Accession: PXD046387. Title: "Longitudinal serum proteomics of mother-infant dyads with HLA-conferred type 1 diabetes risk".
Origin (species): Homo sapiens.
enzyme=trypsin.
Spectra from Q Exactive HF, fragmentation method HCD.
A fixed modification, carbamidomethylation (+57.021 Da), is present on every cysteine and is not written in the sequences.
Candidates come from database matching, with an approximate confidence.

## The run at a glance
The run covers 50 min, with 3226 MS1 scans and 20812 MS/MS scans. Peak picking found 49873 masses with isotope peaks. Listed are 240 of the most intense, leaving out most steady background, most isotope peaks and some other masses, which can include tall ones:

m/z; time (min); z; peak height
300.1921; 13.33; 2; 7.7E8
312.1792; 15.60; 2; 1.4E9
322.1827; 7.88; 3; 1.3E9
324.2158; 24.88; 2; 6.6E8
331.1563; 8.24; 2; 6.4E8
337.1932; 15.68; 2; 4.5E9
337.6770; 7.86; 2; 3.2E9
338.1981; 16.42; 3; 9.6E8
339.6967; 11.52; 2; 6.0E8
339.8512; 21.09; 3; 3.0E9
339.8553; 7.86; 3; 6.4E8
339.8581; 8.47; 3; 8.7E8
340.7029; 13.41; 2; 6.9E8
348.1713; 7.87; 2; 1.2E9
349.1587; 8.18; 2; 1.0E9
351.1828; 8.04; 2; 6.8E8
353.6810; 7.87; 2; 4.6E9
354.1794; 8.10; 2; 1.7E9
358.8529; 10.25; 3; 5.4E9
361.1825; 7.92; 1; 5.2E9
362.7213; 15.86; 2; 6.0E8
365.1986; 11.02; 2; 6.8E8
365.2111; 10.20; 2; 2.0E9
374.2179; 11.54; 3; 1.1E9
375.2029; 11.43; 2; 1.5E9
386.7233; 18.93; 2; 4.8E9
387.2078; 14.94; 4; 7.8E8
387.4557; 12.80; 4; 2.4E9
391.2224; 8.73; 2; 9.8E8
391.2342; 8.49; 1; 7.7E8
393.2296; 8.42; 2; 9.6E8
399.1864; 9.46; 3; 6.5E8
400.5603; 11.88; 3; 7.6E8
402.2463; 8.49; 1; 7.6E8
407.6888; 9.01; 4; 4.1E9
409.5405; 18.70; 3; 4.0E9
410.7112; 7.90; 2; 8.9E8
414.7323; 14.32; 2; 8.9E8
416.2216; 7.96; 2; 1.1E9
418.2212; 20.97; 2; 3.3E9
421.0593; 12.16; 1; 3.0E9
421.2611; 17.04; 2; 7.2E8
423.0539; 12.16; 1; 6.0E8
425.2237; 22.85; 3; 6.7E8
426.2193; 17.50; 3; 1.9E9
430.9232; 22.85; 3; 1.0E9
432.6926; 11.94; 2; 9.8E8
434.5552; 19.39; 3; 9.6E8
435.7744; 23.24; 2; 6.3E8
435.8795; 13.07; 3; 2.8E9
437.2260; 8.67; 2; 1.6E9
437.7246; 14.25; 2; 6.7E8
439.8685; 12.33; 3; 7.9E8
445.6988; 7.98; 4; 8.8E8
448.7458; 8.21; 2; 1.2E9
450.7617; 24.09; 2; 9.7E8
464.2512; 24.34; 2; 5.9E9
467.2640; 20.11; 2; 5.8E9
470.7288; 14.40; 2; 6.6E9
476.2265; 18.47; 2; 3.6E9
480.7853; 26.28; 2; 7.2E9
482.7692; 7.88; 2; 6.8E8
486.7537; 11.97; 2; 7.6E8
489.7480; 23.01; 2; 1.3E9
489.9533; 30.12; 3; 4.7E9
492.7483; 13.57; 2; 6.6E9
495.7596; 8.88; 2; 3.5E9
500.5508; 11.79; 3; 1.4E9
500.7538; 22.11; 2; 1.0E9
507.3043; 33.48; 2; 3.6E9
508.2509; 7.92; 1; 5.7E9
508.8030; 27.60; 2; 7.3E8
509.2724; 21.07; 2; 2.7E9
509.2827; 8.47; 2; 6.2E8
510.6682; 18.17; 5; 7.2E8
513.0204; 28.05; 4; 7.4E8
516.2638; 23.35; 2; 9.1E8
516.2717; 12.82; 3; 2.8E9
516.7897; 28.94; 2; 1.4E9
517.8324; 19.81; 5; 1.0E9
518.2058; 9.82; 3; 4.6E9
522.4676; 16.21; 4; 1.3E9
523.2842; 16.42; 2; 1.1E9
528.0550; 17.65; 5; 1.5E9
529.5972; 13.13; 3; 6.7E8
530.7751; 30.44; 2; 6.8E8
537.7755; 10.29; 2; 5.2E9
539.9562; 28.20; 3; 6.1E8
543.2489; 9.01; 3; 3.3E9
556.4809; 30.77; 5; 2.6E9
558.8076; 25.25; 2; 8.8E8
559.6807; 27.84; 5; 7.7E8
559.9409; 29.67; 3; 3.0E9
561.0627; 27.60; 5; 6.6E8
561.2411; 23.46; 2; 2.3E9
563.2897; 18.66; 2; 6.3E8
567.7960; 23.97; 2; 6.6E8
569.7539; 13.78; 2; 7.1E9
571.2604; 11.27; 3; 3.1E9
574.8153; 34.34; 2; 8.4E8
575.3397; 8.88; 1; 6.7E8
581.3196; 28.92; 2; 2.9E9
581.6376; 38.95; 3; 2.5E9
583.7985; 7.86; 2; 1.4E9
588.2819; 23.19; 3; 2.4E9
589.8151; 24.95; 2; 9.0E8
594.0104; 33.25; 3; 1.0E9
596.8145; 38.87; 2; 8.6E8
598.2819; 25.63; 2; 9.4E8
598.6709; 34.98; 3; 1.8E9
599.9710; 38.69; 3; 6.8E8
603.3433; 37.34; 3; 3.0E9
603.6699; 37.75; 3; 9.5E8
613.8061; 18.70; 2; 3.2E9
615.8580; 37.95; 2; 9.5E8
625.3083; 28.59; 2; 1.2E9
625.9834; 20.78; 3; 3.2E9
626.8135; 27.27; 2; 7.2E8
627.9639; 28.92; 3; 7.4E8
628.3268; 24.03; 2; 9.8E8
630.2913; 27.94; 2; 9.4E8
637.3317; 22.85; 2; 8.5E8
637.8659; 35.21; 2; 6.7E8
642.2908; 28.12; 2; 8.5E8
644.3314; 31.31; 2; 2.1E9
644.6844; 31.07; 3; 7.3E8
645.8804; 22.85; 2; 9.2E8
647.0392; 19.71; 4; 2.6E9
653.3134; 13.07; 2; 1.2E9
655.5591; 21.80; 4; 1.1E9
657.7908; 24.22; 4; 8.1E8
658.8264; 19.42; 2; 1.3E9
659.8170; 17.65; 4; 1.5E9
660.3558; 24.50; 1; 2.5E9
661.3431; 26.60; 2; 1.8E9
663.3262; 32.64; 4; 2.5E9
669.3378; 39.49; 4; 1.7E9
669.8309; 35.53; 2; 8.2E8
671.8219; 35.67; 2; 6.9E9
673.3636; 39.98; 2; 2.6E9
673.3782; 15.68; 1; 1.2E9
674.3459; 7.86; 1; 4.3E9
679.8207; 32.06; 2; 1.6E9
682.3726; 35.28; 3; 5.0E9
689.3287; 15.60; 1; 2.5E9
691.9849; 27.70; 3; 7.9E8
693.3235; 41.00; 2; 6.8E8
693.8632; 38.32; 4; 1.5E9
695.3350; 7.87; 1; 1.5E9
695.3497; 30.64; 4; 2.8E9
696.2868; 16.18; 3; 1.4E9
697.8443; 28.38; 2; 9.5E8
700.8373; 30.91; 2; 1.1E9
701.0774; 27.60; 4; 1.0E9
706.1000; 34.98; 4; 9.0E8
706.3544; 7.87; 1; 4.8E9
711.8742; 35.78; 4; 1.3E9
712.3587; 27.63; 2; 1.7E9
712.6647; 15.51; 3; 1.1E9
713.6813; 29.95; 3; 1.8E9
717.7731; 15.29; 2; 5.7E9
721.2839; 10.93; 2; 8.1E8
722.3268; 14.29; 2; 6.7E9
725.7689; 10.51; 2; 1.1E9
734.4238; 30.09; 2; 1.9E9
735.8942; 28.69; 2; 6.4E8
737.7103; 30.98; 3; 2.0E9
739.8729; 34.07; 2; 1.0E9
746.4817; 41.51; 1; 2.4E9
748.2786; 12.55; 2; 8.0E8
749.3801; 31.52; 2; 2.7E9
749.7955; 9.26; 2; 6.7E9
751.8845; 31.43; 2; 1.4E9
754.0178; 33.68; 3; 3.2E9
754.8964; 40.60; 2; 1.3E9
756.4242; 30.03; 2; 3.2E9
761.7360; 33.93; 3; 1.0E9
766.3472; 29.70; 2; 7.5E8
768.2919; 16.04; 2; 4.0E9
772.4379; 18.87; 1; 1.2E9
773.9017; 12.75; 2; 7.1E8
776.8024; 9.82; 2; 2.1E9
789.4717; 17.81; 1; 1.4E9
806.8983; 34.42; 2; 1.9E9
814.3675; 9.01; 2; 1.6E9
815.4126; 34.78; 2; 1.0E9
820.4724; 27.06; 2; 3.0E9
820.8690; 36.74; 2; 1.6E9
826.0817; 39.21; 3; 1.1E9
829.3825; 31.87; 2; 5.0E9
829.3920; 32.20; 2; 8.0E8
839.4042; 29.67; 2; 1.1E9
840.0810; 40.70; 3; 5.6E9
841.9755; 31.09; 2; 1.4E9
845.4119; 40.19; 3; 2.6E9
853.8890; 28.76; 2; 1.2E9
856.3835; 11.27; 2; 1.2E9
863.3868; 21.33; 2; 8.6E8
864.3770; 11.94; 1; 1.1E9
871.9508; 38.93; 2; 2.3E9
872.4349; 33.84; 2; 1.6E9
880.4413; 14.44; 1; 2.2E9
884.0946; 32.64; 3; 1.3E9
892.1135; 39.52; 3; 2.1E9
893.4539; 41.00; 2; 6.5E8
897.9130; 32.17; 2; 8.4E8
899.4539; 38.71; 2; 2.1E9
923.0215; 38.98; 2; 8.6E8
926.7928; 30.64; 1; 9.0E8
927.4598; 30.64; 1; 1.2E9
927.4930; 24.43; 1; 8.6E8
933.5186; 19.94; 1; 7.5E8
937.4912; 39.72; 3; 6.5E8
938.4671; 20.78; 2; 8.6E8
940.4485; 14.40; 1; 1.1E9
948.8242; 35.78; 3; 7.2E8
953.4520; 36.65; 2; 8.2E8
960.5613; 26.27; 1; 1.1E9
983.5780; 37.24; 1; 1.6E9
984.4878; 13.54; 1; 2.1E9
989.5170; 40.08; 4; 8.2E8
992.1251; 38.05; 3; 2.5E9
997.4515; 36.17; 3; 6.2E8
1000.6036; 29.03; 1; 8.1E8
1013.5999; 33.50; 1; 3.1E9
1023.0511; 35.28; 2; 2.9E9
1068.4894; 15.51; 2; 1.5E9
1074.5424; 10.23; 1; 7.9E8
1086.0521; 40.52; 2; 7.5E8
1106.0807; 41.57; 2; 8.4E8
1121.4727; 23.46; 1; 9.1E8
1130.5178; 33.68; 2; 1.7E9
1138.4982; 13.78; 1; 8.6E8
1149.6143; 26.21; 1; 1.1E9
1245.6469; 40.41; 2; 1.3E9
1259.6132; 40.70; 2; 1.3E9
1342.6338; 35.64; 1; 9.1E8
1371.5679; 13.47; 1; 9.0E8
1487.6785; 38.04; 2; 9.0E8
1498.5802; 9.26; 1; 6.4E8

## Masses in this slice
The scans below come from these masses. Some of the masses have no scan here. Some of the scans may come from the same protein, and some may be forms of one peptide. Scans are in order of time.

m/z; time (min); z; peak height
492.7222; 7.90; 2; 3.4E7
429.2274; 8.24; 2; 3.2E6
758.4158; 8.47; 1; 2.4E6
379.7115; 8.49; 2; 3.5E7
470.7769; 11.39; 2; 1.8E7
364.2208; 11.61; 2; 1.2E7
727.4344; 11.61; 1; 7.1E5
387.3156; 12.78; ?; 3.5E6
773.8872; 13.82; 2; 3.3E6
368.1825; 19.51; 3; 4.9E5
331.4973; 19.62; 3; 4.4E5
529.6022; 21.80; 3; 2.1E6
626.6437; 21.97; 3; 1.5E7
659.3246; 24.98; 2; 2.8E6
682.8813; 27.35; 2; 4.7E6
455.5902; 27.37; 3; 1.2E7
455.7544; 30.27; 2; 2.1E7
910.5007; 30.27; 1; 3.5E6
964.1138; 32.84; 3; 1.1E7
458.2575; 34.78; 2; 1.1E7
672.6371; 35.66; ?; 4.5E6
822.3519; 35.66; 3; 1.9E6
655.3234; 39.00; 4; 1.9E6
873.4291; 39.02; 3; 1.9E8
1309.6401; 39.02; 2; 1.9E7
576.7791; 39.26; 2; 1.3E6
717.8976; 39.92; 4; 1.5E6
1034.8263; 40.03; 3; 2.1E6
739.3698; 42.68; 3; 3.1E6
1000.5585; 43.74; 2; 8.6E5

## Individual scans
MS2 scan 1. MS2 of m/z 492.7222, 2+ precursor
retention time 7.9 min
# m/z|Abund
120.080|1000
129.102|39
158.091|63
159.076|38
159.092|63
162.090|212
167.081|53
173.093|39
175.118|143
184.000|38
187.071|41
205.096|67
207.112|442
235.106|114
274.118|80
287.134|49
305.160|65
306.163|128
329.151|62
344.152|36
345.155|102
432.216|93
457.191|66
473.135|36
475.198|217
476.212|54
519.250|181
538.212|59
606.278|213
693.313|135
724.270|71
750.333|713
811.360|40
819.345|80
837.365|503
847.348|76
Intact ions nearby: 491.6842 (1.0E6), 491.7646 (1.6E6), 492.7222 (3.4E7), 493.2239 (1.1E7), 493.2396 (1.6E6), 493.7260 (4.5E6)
Assignments: 120.080 = immonium F; 158.091 = y1-NH3; 175.118 = y1; 207.112 = a2; 235.106 = b2; 274.118 = b3-H2O; 287.134 = y2-NH3; 432.216 = y4; 519.250 = y5; 606.278 = y6; 693.313 = y7; 750.333 = y8; 819.345 = y9-H2O; 837.365 = y9
Ranked matches:
1) FSGSSSGAER: secure, 99%
From: Immunoglobulin lambda variable 4-69 (IGLV4-69, A0A075B6H9)

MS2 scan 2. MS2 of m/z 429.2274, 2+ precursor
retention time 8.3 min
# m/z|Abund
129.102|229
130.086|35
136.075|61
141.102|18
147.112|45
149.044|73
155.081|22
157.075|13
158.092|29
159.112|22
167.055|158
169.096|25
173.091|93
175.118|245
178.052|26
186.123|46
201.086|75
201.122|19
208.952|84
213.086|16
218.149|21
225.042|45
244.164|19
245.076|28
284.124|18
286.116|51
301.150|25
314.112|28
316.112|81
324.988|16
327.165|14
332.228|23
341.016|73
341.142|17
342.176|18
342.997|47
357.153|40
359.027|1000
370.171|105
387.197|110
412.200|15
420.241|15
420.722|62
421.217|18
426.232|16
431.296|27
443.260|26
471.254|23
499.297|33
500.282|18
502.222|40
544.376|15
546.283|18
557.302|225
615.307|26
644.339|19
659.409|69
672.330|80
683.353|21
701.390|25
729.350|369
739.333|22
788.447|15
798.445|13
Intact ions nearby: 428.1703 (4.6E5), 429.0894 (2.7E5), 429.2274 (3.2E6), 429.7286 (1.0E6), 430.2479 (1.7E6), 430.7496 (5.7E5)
Assignments: 158.092 = y1-NH3; 169.096 = b2-NH3; 175.118 = y1; 186.123 = b2; 284.124 = b3-NH3; 301.150 = b3; 341.142 = b4-NH3; 370.171 = y3-NH3; 387.197 = y3; 443.260 = a5; 471.254 = b5; 500.282 = y4; 557.302 = y5; 672.330 = y6; 729.350 = y7
Ranked matches:
1) KGDGIPDR: secure, 99%
From: Immunoglobulin lambda variable 4-69 (IGLV4-69, A0A075B6H9) (or a close relative)

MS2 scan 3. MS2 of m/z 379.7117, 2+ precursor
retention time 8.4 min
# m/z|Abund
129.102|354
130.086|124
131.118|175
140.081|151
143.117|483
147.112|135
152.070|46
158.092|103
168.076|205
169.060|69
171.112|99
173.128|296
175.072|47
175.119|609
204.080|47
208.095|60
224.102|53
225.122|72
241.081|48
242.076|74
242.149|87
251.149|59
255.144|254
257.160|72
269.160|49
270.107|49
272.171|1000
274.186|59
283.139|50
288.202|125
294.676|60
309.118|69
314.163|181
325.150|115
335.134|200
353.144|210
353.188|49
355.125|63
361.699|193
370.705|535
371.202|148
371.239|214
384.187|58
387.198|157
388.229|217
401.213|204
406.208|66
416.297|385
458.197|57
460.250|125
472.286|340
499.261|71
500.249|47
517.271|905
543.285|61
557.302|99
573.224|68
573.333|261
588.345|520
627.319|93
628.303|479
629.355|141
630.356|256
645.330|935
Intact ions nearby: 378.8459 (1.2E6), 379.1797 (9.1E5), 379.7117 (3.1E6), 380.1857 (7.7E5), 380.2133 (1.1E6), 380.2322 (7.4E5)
Assignments: 158.092 = a2; 168.076 = b2-H2O; 169.060 = b2-NH3; 175.119 = y1; 255.144 = y2-NH3; 270.107 = b3-NH3; 272.171 = y2; 370.705 = precursor-H2O(2+); 371.239 = y3; 472.286 = y4; 573.333 = y5; 630.356 = y6
Ranked matches:
1) QGTTVPR: secure, 99%
From: Vasorin (VASN, Q6EMK4)

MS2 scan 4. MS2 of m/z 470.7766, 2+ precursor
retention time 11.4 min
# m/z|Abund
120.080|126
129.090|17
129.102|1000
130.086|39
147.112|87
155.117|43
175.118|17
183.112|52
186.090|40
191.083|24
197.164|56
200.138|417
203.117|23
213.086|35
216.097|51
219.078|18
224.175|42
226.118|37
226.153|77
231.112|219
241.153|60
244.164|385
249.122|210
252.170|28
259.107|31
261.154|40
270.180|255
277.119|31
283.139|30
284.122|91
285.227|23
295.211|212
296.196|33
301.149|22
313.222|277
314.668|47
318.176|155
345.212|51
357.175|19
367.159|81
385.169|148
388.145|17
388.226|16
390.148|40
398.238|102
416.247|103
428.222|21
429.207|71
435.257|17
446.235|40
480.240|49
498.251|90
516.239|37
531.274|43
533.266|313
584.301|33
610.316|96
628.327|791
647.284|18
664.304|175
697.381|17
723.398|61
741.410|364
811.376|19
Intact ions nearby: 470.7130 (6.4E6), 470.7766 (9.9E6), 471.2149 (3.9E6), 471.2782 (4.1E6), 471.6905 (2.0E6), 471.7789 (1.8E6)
Assignments: 175.118 = y1; 183.112 = b2-NH3; 200.138 = b2; 285.227 = a3; 295.211 = b3-H2O; 296.196 = b3-NH3; 313.222 = b3; 314.668 = y5(2+); 435.257 = y7(2+); 531.274 = y4; 628.327 = y5; 741.410 = y6
Ranked matches:
1) AKLPPVCR: uncertain, 40%
2) (carb)-EVIQALPK: outside chance, 15%

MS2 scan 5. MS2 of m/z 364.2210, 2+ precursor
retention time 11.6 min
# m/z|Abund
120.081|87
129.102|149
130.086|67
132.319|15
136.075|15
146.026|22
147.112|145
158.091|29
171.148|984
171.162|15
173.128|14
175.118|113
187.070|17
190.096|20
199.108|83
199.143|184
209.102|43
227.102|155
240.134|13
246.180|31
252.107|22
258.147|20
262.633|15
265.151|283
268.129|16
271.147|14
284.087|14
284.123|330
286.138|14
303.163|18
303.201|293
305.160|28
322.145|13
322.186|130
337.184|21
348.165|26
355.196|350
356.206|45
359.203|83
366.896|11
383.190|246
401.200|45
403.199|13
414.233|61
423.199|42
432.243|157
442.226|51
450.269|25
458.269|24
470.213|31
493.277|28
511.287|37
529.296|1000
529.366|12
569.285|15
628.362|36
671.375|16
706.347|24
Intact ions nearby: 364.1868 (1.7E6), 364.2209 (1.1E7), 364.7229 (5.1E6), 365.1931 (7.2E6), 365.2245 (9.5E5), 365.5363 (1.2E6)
Assignments: 129.102 = y1-H2O; 130.086 = y1-NH3; 147.112 = y1; 171.148 = a2; 187.070 = internal-EG; 199.108 = internal-PE-CO; 199.143 = b2; 227.102 = internal-PE; 246.180 = y2; 265.151 = y5(2+); 268.129 = internal-EGV-H2O; 284.123 = internal-PEG; 286.138 = internal-EGV; 303.201 = y3; 383.190 = internal-VPEG; 414.233 = y4-H2O; 432.243 = y4; 511.287 = y5-H2O; 529.296 = y5; 628.362 = y6
Ranked matches:
1) VVPEGVK: secure, 99%
From: Complement C5 (C5, P01031)

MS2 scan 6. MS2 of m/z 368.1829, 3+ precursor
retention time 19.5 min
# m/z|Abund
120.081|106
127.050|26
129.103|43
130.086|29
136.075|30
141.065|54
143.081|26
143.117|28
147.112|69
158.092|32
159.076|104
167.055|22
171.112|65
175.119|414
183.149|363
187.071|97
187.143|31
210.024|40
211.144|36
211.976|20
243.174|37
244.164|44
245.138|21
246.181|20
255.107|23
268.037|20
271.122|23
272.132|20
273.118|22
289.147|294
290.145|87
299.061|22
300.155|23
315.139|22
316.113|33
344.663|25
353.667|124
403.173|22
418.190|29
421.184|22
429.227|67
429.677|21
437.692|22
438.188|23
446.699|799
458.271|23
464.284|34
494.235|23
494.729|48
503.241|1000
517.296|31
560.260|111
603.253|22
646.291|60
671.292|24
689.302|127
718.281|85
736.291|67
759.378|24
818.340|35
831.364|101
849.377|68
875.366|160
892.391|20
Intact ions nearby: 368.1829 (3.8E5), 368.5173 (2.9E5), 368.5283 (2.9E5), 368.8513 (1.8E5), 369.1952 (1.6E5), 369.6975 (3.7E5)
Assignments: 143.117 = internal-LG-CO; 158.092 = y1-NH3; 159.076 = internal-GE-CO; 171.112 = internal-LG; 175.119 = y1; 183.149 = a2; 187.071 = internal-GE; 211.144 = b2; 272.132 = y2-H2O; 273.118 = y2-NH3; 289.147 = y4(2+); 290.145 = y2; 300.155 = internal-LGE; 316.113 = internal-GEE; 344.663 = y5-H2O(2+); 353.667 = y5(2+); 403.173 = internal-MRD; 418.190 = y6(2+); 437.692 = y7-H2O(2+); 438.188 = y7-NH3(2+); 446.699 = y7(2+); 494.235 = y8-H2O(2+); 494.729 = y8-NH3(2+); 503.241 = y8(2+); 560.260 = y4-NH3; 689.302 = y5-NH3; 818.340 = y6-NH3; 875.366 = y7-NH3; 892.391 = y7
Ranked matches:
1) PLGEEMRDR: secure, 99%
From: Apolipoprotein A-I (APOA1, P02647)

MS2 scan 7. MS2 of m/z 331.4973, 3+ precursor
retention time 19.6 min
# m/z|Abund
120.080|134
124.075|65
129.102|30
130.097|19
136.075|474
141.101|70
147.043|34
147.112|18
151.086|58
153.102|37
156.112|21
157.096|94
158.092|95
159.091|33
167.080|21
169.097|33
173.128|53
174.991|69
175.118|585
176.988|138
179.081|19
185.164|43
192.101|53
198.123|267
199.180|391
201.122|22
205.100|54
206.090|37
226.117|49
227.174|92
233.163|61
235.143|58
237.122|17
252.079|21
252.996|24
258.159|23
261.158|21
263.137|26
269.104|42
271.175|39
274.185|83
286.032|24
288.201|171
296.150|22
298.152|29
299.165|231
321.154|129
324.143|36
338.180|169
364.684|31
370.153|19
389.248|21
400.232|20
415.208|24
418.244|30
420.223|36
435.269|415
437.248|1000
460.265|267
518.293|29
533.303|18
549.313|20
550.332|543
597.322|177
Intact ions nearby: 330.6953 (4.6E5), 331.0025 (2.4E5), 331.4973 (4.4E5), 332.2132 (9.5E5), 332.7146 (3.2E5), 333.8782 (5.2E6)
Assignments: 136.075 = immonium Y; 158.092 = y1-NH3; 159.091 = immonium W; 175.118 = y1; 237.122 = a2; 274.185 = y2; 299.165 = y4(2+); 364.684 = y5(2+); 370.153 = internal-TMH; 415.208 = y6(2+); 460.265 = y3; 597.322 = y4
Ranked matches:
1) YTMHWVR: secure, 99%
From: Immunoglobulin heavy variable 3-43 (IGHV3-43, A0A0B4J1X8)

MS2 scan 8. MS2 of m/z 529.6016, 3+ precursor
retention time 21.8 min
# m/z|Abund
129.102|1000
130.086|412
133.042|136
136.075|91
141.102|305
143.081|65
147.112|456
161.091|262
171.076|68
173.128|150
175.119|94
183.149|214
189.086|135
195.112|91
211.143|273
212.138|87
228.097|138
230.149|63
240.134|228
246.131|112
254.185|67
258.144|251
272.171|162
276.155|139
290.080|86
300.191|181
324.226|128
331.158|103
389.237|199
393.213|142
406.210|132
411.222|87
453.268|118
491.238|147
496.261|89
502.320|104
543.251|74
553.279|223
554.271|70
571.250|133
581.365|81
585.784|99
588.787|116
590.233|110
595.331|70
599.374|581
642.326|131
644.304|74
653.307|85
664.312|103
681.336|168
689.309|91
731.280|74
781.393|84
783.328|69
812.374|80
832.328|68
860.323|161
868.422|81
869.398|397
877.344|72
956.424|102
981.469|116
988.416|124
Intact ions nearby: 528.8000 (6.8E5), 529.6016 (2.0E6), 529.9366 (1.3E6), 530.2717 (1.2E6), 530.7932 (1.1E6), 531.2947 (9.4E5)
Assignments: 129.102 = y1-H2O; 130.086 = y1-NH3; 147.112 = y1; 258.144 = y2-H2O; 276.155 = y2; 389.237 = y3; 681.336 = y10(2+)
Ranked matches:
1) KPLERVFQFLEK, carrying an iron(III) ion in place of three protons (+52.911 Da) at an undetermined site: uncertain, 40%
From: Complement C5 (C5, P01031), if the peptide is right

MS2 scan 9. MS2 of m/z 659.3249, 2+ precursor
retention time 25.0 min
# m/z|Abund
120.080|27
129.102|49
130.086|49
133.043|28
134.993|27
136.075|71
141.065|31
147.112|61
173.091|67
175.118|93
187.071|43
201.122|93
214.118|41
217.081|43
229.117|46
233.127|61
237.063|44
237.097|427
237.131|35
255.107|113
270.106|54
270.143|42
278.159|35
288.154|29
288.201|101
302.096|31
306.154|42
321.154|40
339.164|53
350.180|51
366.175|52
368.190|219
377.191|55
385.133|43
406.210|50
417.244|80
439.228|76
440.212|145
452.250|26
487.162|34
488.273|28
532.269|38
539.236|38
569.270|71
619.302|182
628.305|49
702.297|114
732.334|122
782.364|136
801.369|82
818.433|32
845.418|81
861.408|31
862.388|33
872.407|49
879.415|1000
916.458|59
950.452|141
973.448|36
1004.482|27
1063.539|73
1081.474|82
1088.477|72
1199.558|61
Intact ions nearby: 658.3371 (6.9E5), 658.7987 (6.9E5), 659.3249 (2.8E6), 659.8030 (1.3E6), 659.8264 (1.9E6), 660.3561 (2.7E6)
Assignments: 136.075 = immonium Y; 175.118 = y1; 237.097 = b2-H2O; 255.107 = b2; 288.201 = y2; 368.190 = b3; 417.244 = y3; 439.228 = b4; 440.212 = y7(2+); 532.269 = y4; 619.302 = y5; 782.364 = y6; 861.408 = y7-H2O; 862.388 = y7-NH3; 879.415 = y7; 950.452 = y8; 1063.539 = y9; 1199.558 = y10-NH3
Ranked matches:
1) TH(ox)LAPYSDELR: favoured, 75%
From: Apolipoprotein A-I (APOA1, P02647), if the peptide is right

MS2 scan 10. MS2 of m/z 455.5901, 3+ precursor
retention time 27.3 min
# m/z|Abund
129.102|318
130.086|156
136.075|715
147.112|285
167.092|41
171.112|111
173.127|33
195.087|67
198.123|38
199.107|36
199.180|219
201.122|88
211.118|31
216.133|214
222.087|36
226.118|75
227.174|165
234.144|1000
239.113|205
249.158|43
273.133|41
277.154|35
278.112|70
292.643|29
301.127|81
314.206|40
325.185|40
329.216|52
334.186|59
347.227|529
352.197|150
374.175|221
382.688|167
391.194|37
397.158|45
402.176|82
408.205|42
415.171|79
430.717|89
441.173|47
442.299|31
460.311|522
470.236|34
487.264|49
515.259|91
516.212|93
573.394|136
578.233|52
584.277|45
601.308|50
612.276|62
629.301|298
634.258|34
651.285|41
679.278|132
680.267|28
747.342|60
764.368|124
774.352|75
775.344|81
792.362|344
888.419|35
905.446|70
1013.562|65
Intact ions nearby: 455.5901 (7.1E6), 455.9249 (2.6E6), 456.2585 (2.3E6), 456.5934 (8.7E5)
Assignments: 129.102 = y1-H2O; 130.086 = y1-NH3; 136.075 = immonium Y; 147.112 = y1; 173.127 = internal-LS-CO; 199.180 = internal-LI-CO; 201.122 = internal-LS; 211.118 = internal-TH-CO; 216.133 = y2-H2O; 227.174 = internal-LI; 234.144 = y2; 239.113 = internal-TH; 249.158 = internal-YL-CO; 273.133 = internal-HY-CO; 277.154 = internal-YL; 278.112 = internal-YN; 301.127 = internal-HY; 314.206 = internal-ILS; 329.216 = y3-H2O; 334.186 = b3-H2O; 347.227 = y3; 352.197 = b3; 391.194 = internal-NYL; 402.176 = internal-THY; 415.171 = internal-HYN; 441.173 = internal-YNY; 442.299 = y4-H2O; 460.311 = y4; 487.264 = a4; 515.259 = b4; 573.394 = y5; 578.233 = internal-HYNY; 601.308 = b10-NH3(2+); 612.276 = b5-NH3; 629.301 = b5; 764.368 = a6; 774.352 = b6-H2O; 775.344 = b6-NH3; 792.362 = b6; 888.419 = b7-NH3; 905.446 = b7; 1013.562 = y8
Ranked matches:
1) ITHYNYLILSK: secure, 99%
From: Complement C5 (C5, P01031)

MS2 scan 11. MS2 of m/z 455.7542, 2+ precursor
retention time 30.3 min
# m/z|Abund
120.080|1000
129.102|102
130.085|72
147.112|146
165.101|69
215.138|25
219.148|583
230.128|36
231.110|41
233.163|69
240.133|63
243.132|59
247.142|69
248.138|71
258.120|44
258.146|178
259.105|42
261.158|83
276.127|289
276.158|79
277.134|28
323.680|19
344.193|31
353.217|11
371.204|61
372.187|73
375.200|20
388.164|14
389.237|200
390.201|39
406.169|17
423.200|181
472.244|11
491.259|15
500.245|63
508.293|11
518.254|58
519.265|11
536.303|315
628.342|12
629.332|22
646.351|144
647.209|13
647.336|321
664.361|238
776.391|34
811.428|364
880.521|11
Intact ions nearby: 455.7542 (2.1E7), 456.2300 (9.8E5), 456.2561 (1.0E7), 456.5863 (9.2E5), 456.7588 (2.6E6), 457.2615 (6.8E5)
Assignments: 120.080 = immonium F; 129.102 = y1-H2O; 130.085 = y1-NH3; 147.112 = y1; 215.138 = internal-LE-CO; 219.148 = a2; 233.163 = internal-FL-CO; 243.132 = internal-LE; 247.142 = b2; 258.146 = y2-H2O; 261.158 = internal-FL; 323.680 = y5-H2O(2+); 372.187 = internal-FLE-H2O; 375.200 = b3; 389.237 = y3; 390.201 = internal-FLE; 423.200 = internal-FQF; 518.254 = internal-QFLE; 536.303 = y4; 646.351 = y5-H2O; 647.336 = y5-NH3; 664.361 = y5; 811.428 = y6
Ranked matches:
1) VFQFLEK: secure, 99%
From: Complement C5 (C5, P01031) (or a close relative)

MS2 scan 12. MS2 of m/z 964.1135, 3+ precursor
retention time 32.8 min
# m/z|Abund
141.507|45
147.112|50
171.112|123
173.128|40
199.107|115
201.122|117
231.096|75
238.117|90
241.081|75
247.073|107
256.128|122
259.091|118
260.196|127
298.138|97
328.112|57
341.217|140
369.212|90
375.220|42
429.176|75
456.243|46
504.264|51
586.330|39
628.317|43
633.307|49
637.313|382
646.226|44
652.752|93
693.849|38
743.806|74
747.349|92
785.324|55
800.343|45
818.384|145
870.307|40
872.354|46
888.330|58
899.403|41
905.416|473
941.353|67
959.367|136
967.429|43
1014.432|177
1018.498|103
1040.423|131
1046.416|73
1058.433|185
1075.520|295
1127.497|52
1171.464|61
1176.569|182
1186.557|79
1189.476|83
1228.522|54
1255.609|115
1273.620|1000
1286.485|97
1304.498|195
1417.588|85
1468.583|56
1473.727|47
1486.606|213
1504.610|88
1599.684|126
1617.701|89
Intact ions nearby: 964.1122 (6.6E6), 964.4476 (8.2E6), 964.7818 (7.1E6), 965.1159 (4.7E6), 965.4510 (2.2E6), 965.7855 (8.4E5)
Assignments: 147.112 = y1; 171.112 = internal-AV; 173.128 = internal-IS-CO; 199.107 = internal-PT; 201.122 = internal-IS; 231.096 = a2; 238.117 = internal-PTG-H2O; 241.081 = b2-H2O; 247.073 = internal-MD; 256.128 = internal-PTG; 259.091 = b2; 260.196 = y2; 328.112 = b3-H2O; 369.212 = internal-LPTG; 375.220 = y3; 456.243 = internal-PTGIS; 504.264 = y4; 633.307 = y5; 637.313 = y12(2+); 646.226 = b7-H2O; 652.752 = b13(2+); 693.849 = y13(2+); 743.806 = b15-H2O(2+); 747.349 = y6; 800.343 = b16-H2O(2+); 818.384 = y7; 888.330 = b9; 899.403 = b18-H2O(2+); 905.416 = y8; 941.353 = b10-H2O; 959.367 = b10; 1018.498 = y9; 1040.423 = b11-H2O; 1058.433 = b11; 1075.520 = y10; 1171.464 = b12-H2O; 1176.569 = y11; 1189.476 = b12; 1255.609 = y12-H2O; 1273.620 = y12; 1286.485 = b13-H2O; 1304.498 = b13; 1417.588 = b14; 1473.727 = y14; 1486.606 = b15-H2O; 1504.610 = b15; 1599.684 = b16-H2O; 1617.701 = b16
Ranked matches:
1) EESSSGSSHAVMDISLPTGISANEEDLK: secure, 99%
From: Complement C5 (C5, P01031)

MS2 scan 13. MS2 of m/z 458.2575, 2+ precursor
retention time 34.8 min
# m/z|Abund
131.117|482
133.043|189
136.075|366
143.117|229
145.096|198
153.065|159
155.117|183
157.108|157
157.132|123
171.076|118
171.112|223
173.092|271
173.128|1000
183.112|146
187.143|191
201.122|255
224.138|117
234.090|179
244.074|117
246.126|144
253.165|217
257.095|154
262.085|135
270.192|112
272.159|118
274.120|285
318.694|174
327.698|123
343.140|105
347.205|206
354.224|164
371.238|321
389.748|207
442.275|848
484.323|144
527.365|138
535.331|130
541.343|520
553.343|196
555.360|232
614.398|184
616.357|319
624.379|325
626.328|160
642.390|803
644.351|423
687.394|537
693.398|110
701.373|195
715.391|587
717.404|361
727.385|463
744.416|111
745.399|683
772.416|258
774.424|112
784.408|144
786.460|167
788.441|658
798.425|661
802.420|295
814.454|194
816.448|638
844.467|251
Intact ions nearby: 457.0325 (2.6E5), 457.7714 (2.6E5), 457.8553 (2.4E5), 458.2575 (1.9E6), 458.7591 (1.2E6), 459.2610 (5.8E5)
Assignments: nothing assigned
Ranked matches: none found

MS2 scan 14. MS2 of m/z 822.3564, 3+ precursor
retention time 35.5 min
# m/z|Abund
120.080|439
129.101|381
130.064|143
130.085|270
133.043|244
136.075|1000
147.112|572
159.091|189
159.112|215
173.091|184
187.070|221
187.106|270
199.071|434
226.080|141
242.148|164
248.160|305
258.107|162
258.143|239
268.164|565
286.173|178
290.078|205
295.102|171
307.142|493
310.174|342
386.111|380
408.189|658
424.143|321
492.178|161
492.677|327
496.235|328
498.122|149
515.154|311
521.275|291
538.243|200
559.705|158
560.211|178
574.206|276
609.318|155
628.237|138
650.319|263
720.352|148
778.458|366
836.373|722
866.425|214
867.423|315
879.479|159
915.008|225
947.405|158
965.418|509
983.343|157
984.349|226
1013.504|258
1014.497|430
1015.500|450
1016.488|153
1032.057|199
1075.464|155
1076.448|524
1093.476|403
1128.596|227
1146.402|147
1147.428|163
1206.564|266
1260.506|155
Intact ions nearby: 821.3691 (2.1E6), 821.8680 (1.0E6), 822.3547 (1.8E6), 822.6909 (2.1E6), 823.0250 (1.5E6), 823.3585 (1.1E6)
Assignments: 129.101 = y1-H2O; 130.085 = y1-NH3; 133.043 = immonium C(cam); 136.075 = immonium Y; 147.112 = y1; 159.112 = a2; 187.070 = internal-EG; 187.106 = b2; 242.148 = internal-IQ; 258.107 = internal-QE; 268.164 = b3-H2O; 286.173 = b3; 307.142 = y2; 408.189 = y3; 521.275 = y4; 650.319 = y5; 836.373 = y7; 947.405 = y8-H2O; 965.418 = y8; 983.343 = b8; 1075.464 = y9-H2O; 1076.448 = y9-NH3; 1093.476 = y9; 1146.402 = b9; 1206.564 = y10
Ranked matches:
1) VSVLCQENYLIQEGEEITCK with an iron(III) ion in place of three protons (+52.911 Da); the site is not settled: probable, 90%
From: Complement factor H (CFH, P08603)

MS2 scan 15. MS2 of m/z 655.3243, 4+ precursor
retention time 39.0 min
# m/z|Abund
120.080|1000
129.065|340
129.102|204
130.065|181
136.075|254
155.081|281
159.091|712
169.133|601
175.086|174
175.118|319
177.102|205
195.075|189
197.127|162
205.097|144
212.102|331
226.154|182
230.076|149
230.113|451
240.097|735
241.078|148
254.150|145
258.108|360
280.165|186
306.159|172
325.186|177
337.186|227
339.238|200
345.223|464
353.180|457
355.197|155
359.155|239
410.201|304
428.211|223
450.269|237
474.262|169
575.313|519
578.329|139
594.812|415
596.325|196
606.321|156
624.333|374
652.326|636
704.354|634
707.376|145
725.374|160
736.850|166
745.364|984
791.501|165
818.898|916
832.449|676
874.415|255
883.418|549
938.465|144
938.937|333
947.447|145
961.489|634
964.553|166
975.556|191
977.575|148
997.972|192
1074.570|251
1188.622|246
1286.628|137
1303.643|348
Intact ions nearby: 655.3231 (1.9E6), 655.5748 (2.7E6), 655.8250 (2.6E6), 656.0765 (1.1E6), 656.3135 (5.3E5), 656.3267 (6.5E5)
Assignments: 120.080 = immonium F; 155.081 = internal-GP; 159.091 = immonium W; 169.133 = internal-PV-CO; 175.118 = y1; 197.127 = internal-PV; 230.076 = internal-DN; 230.113 = a2; 240.097 = b2-H2O; 241.078 = b2-NH3; 254.150 = internal-GPV; 258.108 = b2; 345.223 = y3; 353.180 = b3-H2O; 355.197 = internal-GPVT; 359.155 = internal-TQE; 410.201 = b4-H2O; 428.211 = b4; 474.262 = y4; 575.313 = y5; 594.812 = y10(2+); 606.321 = b6-H2O; 624.333 = b6; 652.326 = y11(2+); 704.354 = y6; 707.376 = b7-H2O; 725.374 = b7; 736.850 = y12-NH3(2+); 745.364 = y12(2+); 818.898 = y13(2+); 832.449 = y7; 874.415 = y14-H2O(2+); 883.418 = y14(2+); 938.937 = y15-NH3(2+); 947.447 = y15(2+); 961.489 = y8; 997.972 = y16(2+); 1074.570 = y9; 1188.622 = y10; 1303.643 = y11
Ranked matches:
1) EQLGPVTQEFWDNLEKETEGLR: secure, 99%
From: Apolipoprotein A-I (APOA1, P02647)

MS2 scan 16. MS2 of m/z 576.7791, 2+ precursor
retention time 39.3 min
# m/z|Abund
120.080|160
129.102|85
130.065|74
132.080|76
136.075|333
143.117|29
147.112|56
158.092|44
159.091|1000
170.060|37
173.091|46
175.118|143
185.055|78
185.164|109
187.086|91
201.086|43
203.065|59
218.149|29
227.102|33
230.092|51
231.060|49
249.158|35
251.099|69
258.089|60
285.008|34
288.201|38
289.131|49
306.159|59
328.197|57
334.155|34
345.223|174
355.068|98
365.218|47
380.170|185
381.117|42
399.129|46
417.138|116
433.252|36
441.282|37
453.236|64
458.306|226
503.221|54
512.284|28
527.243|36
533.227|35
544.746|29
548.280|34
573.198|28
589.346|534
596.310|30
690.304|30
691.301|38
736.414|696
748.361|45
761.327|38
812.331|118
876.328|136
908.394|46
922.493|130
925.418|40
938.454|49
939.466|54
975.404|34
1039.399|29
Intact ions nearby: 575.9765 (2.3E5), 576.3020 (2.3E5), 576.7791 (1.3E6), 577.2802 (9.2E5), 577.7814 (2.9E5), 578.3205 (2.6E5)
Assignments: 120.080 = immonium F; 158.092 = y1-NH3; 159.091 = immonium W; 175.118 = y1; 203.065 = a2; 231.060 = b2; 288.201 = y2; 306.159 = internal-WF-CO; 328.197 = y3-NH3; 334.155 = internal-WF; 345.223 = y3; 399.129 = b3-H2O; 417.138 = b3; 441.282 = y4-NH3; 453.236 = y7-NH3(2+); 458.306 = y4; 589.346 = y5; 736.414 = y6; 922.493 = y7
Ranked matches:
1) DDWFMLGLR: secure, 99%
From: Sex hormone-binding globulin (SHBG, P04278)

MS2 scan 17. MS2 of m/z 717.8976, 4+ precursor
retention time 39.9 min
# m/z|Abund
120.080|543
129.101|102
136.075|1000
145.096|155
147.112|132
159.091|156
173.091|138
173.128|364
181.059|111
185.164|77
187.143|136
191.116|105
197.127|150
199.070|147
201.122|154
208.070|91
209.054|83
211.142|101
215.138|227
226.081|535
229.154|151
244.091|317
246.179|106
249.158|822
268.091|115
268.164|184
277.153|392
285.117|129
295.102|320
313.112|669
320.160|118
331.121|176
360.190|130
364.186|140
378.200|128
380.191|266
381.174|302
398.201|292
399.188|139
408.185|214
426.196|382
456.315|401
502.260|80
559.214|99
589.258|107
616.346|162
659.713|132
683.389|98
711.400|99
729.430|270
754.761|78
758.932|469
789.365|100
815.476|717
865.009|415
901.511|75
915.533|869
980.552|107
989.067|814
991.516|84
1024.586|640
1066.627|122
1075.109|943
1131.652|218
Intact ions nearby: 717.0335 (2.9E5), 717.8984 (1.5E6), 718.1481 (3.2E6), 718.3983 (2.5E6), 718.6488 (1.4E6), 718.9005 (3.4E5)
Assignments: 120.080 = immonium F; 129.101 = y1-H2O; 136.075 = immonium Y; 145.096 = internal-TA-CO; 147.112 = y1; 173.091 = internal-TA; 173.128 = internal-SL-CO; 187.143 = internal-LT-CO; 197.127 = internal-LT-H2O; 201.122 = internal-SL; 211.142 = internal-PL; 215.138 = internal-LT; 226.081 = b2-H2O; 229.154 = y2-NH3; 244.091 = b2; 246.179 = y2; 249.158 = internal-LY-CO; 277.153 = internal-LY; 313.112 = b3-H2O; 320.160 = internal-TAF; 331.121 = b3; 360.190 = internal-YLT-H2O; 364.186 = internal-SLY; 378.200 = internal-YLT; 426.196 = b4-H2O; 456.315 = y4; 589.258 = b5-H2O; 616.346 = y5; 659.713 = y17(3+); 683.389 = y18(3+); 729.430 = y6; 754.761 = y20(3+); 758.932 = y13(2+); 815.476 = y14(2+); 865.009 = y15(2+); 915.533 = y16(2+); 980.552 = y17-NH3(2+); 989.067 = y17(2+); 991.516 = y8; 1024.586 = y18(2+); 1075.109 = y19(2+); 1131.652 = y20(2+)
Ranked matches:
1) ENSLYLTAFTVIGIRKAFDICPLVK: secure, 99%
From: Complement C5 (C5, P01031)

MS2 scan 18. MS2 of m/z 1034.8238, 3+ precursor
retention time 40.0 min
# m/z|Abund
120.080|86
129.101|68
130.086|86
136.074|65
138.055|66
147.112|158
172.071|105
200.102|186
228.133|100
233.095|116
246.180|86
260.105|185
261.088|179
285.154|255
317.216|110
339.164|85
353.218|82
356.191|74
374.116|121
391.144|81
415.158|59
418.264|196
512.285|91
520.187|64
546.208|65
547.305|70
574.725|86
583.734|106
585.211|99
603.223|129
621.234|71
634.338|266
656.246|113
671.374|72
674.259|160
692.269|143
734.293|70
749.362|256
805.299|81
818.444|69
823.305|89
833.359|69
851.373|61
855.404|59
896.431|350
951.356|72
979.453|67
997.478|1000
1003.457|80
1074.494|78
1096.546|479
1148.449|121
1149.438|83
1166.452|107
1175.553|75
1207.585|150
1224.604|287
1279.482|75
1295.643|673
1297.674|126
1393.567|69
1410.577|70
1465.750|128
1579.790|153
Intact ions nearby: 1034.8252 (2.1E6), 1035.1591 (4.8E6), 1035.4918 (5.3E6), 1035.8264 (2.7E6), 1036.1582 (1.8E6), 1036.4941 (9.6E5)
Assignments: 120.080 = immonium F; 129.101 = y1-H2O; 130.086 = y1-NH3; 147.112 = y1; 172.071 = internal-NG; 200.102 = internal-AQ; 228.133 = internal-IN; 233.095 = a2; 246.180 = y2; 260.105 = internal-MQ; 261.088 = b2; 285.154 = internal-ING; 317.216 = y3; 356.191 = internal-NGIA; 374.116 = b3-H2O; 391.144 = internal-MMQ; 418.264 = y4; 520.187 = b4; 547.305 = y5; 603.223 = b5-H2O; 621.234 = b5; 634.338 = y6; 674.259 = b6-H2O; 692.269 = b6; 749.362 = y7; 805.299 = b7-H2O; 823.305 = b7; 896.431 = y8; 997.478 = y9; 1096.546 = y10; 1148.449 = b10-H2O; 1149.438 = b10-NH3; 1166.452 = b10; 1207.585 = y11-NH3; 1224.604 = y11; 1279.482 = b11-H2O; 1295.643 = y12; 1393.567 = b12-NH3; 1410.577 = b12; 1465.750 = y14; 1579.790 = y15
Ranked matches:
1) EMMQTAMQNTMLINGIAQVTFDSETAVK: secure, 99%
From: Complement C5 (C5, P01031)

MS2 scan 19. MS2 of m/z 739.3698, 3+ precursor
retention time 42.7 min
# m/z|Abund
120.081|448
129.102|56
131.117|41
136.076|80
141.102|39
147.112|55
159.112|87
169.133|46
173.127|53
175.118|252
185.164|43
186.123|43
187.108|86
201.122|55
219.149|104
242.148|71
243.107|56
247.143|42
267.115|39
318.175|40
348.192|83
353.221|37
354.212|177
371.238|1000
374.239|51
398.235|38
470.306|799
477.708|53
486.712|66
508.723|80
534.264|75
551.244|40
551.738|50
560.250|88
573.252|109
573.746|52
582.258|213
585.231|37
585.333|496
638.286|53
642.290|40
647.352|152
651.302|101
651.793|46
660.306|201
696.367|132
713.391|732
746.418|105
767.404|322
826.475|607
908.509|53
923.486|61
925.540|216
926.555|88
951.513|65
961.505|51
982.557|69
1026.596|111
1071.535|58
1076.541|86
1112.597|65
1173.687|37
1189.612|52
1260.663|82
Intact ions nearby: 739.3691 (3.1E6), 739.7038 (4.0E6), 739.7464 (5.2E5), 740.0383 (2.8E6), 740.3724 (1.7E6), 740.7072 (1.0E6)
Assignments: nothing assigned
Ranked matches: none found

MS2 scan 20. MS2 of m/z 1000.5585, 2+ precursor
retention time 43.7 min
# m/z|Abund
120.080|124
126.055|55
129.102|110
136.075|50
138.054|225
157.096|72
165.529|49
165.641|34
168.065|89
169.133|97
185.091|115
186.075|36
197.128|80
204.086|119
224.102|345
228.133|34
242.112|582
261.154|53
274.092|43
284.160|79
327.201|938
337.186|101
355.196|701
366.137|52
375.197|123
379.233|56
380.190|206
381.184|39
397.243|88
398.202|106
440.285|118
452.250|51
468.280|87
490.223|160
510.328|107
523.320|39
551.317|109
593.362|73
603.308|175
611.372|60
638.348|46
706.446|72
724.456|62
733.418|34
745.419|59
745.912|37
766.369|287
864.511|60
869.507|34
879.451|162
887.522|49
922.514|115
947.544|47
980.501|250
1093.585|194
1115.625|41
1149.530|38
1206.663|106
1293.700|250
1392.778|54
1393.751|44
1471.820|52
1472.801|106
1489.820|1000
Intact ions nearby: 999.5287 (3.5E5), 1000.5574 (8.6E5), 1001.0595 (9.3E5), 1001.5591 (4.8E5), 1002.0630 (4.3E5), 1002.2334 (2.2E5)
Assignments: 129.102 = a1; 136.075 = immonium Y; 157.096 = b1; 169.133 = internal-PV-CO; 185.091 = internal-PS; 197.128 = internal-PV; 224.102 = internal-PSG-H2O; 242.112 = internal-PSG; 261.154 = y2; 284.160 = internal-PVS; 355.196 = internal-PSGL; 375.197 = y3; 380.190 = b4-H2O; 397.243 = internal-LPVS; 398.202 = b4; 452.250 = internal-PSGLP; 490.223 = y4; 510.328 = internal-PVSLL; 551.317 = internal-PSGLPV; 603.308 = y5; 611.372 = internal-PVSLLT; 638.348 = y11-H2O(2+); 745.419 = y13(2+); 766.369 = y6; 879.451 = y7; 922.514 = y17(2+); 980.501 = y8; 1093.585 = y9; 1206.663 = y10; 1293.700 = y11; 1392.778 = y12; 1471.820 = y13-H2O; 1472.801 = y13-NH3; 1489.820 = y13
Ranked matches:
1) (carb)-LPSGLPVSLLTLYLDNNK: probable, 90%
From: Lumican (LUM, P51884)

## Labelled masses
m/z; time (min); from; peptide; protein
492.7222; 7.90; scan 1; FSGSSSGAER; IGLV4-69
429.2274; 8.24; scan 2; KGDGIPDR; IGLV4-69 (or a close relative)
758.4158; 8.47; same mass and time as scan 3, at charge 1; QGTTVPR; VASN
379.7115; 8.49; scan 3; QGTTVPR; VASN
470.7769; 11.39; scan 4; AKLPPVCR (only a guess); -
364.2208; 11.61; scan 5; VVPEGVK; C5
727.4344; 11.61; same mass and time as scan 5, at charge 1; VVPEGVK; C5
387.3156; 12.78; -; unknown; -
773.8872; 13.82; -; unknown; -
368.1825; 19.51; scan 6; PLGEEMRDR; APOA1
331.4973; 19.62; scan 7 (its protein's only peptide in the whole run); YTMHWVR; IGHV3-43 (rests on one peptide)
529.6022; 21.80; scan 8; KPLERVFQFLEK with an iron(III) ion in place of three protons (+52.911 Da) (unlocalised) (only a guess); C5, if the peptide is right
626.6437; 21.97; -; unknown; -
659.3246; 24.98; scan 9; TH(ox)LAPYSDELR (uncertain); APOA1, if the peptide is right
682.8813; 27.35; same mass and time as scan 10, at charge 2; ITHYNYLILSK; C5
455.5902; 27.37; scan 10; ITHYNYLILSK; C5
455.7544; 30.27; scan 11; VFQFLEK; C5 (or a close relative)
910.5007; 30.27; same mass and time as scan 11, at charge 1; VFQFLEK; C5 (or a close relative)
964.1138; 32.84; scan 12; EESSSGSSHAVMDISLPTGISANEEDLK; C5
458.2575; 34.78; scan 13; unknown; -
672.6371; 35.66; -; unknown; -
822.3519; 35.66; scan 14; VSVLCQENYLIQEGEEITCK plus an iron(III) ion in place of three protons (+52.911 Da), site not determined; CFH
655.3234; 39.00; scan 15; EQLGPVTQEFWDNLEKETEGLR; APOA1
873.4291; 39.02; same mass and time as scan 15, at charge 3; EQLGPVTQEFWDNLEKETEGLR; APOA1
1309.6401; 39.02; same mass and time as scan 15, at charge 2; EQLGPVTQEFWDNLEKETEGLR; APOA1
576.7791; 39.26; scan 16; DDWFMLGLR; SHBG
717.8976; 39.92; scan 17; ENSLYLTAFTVIGIRKAFDICPLVK; C5
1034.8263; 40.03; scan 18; EMMQTAMQNTMLINGIAQVTFDSETAVK; C5
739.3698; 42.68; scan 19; unknown; -
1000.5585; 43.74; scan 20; (carb)-LPSGLPVSLLTLYLDNNK; LUM

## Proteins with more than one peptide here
- Scans 1 and 2: 2 peptides of Immunoglobulin lambda variable 4-69 (IGLV4-69, A0A075B6H9). These scans cover residues 78-95 of its 119 residues. 1 of the peptides could also come from a close relative.
- Scans 5, 10, 11, 12, 17 and 18: 6 peptides of Complement C5 (C5, P01031). These scans cover residues 281-308, 496-506, 623-629, 929-935, 1139-1163 and 1413-1440 of its 1676 residues. 1 of the peptides could also come from a close relative. Scan 8 may belong here too.
- Scans 6 and 15: 2 peptides of Apolipoprotein A-I (APOA1, P02647). These scans cover residues 86-107 and 167-175 of its 267 residues. Scan 9 may belong here too.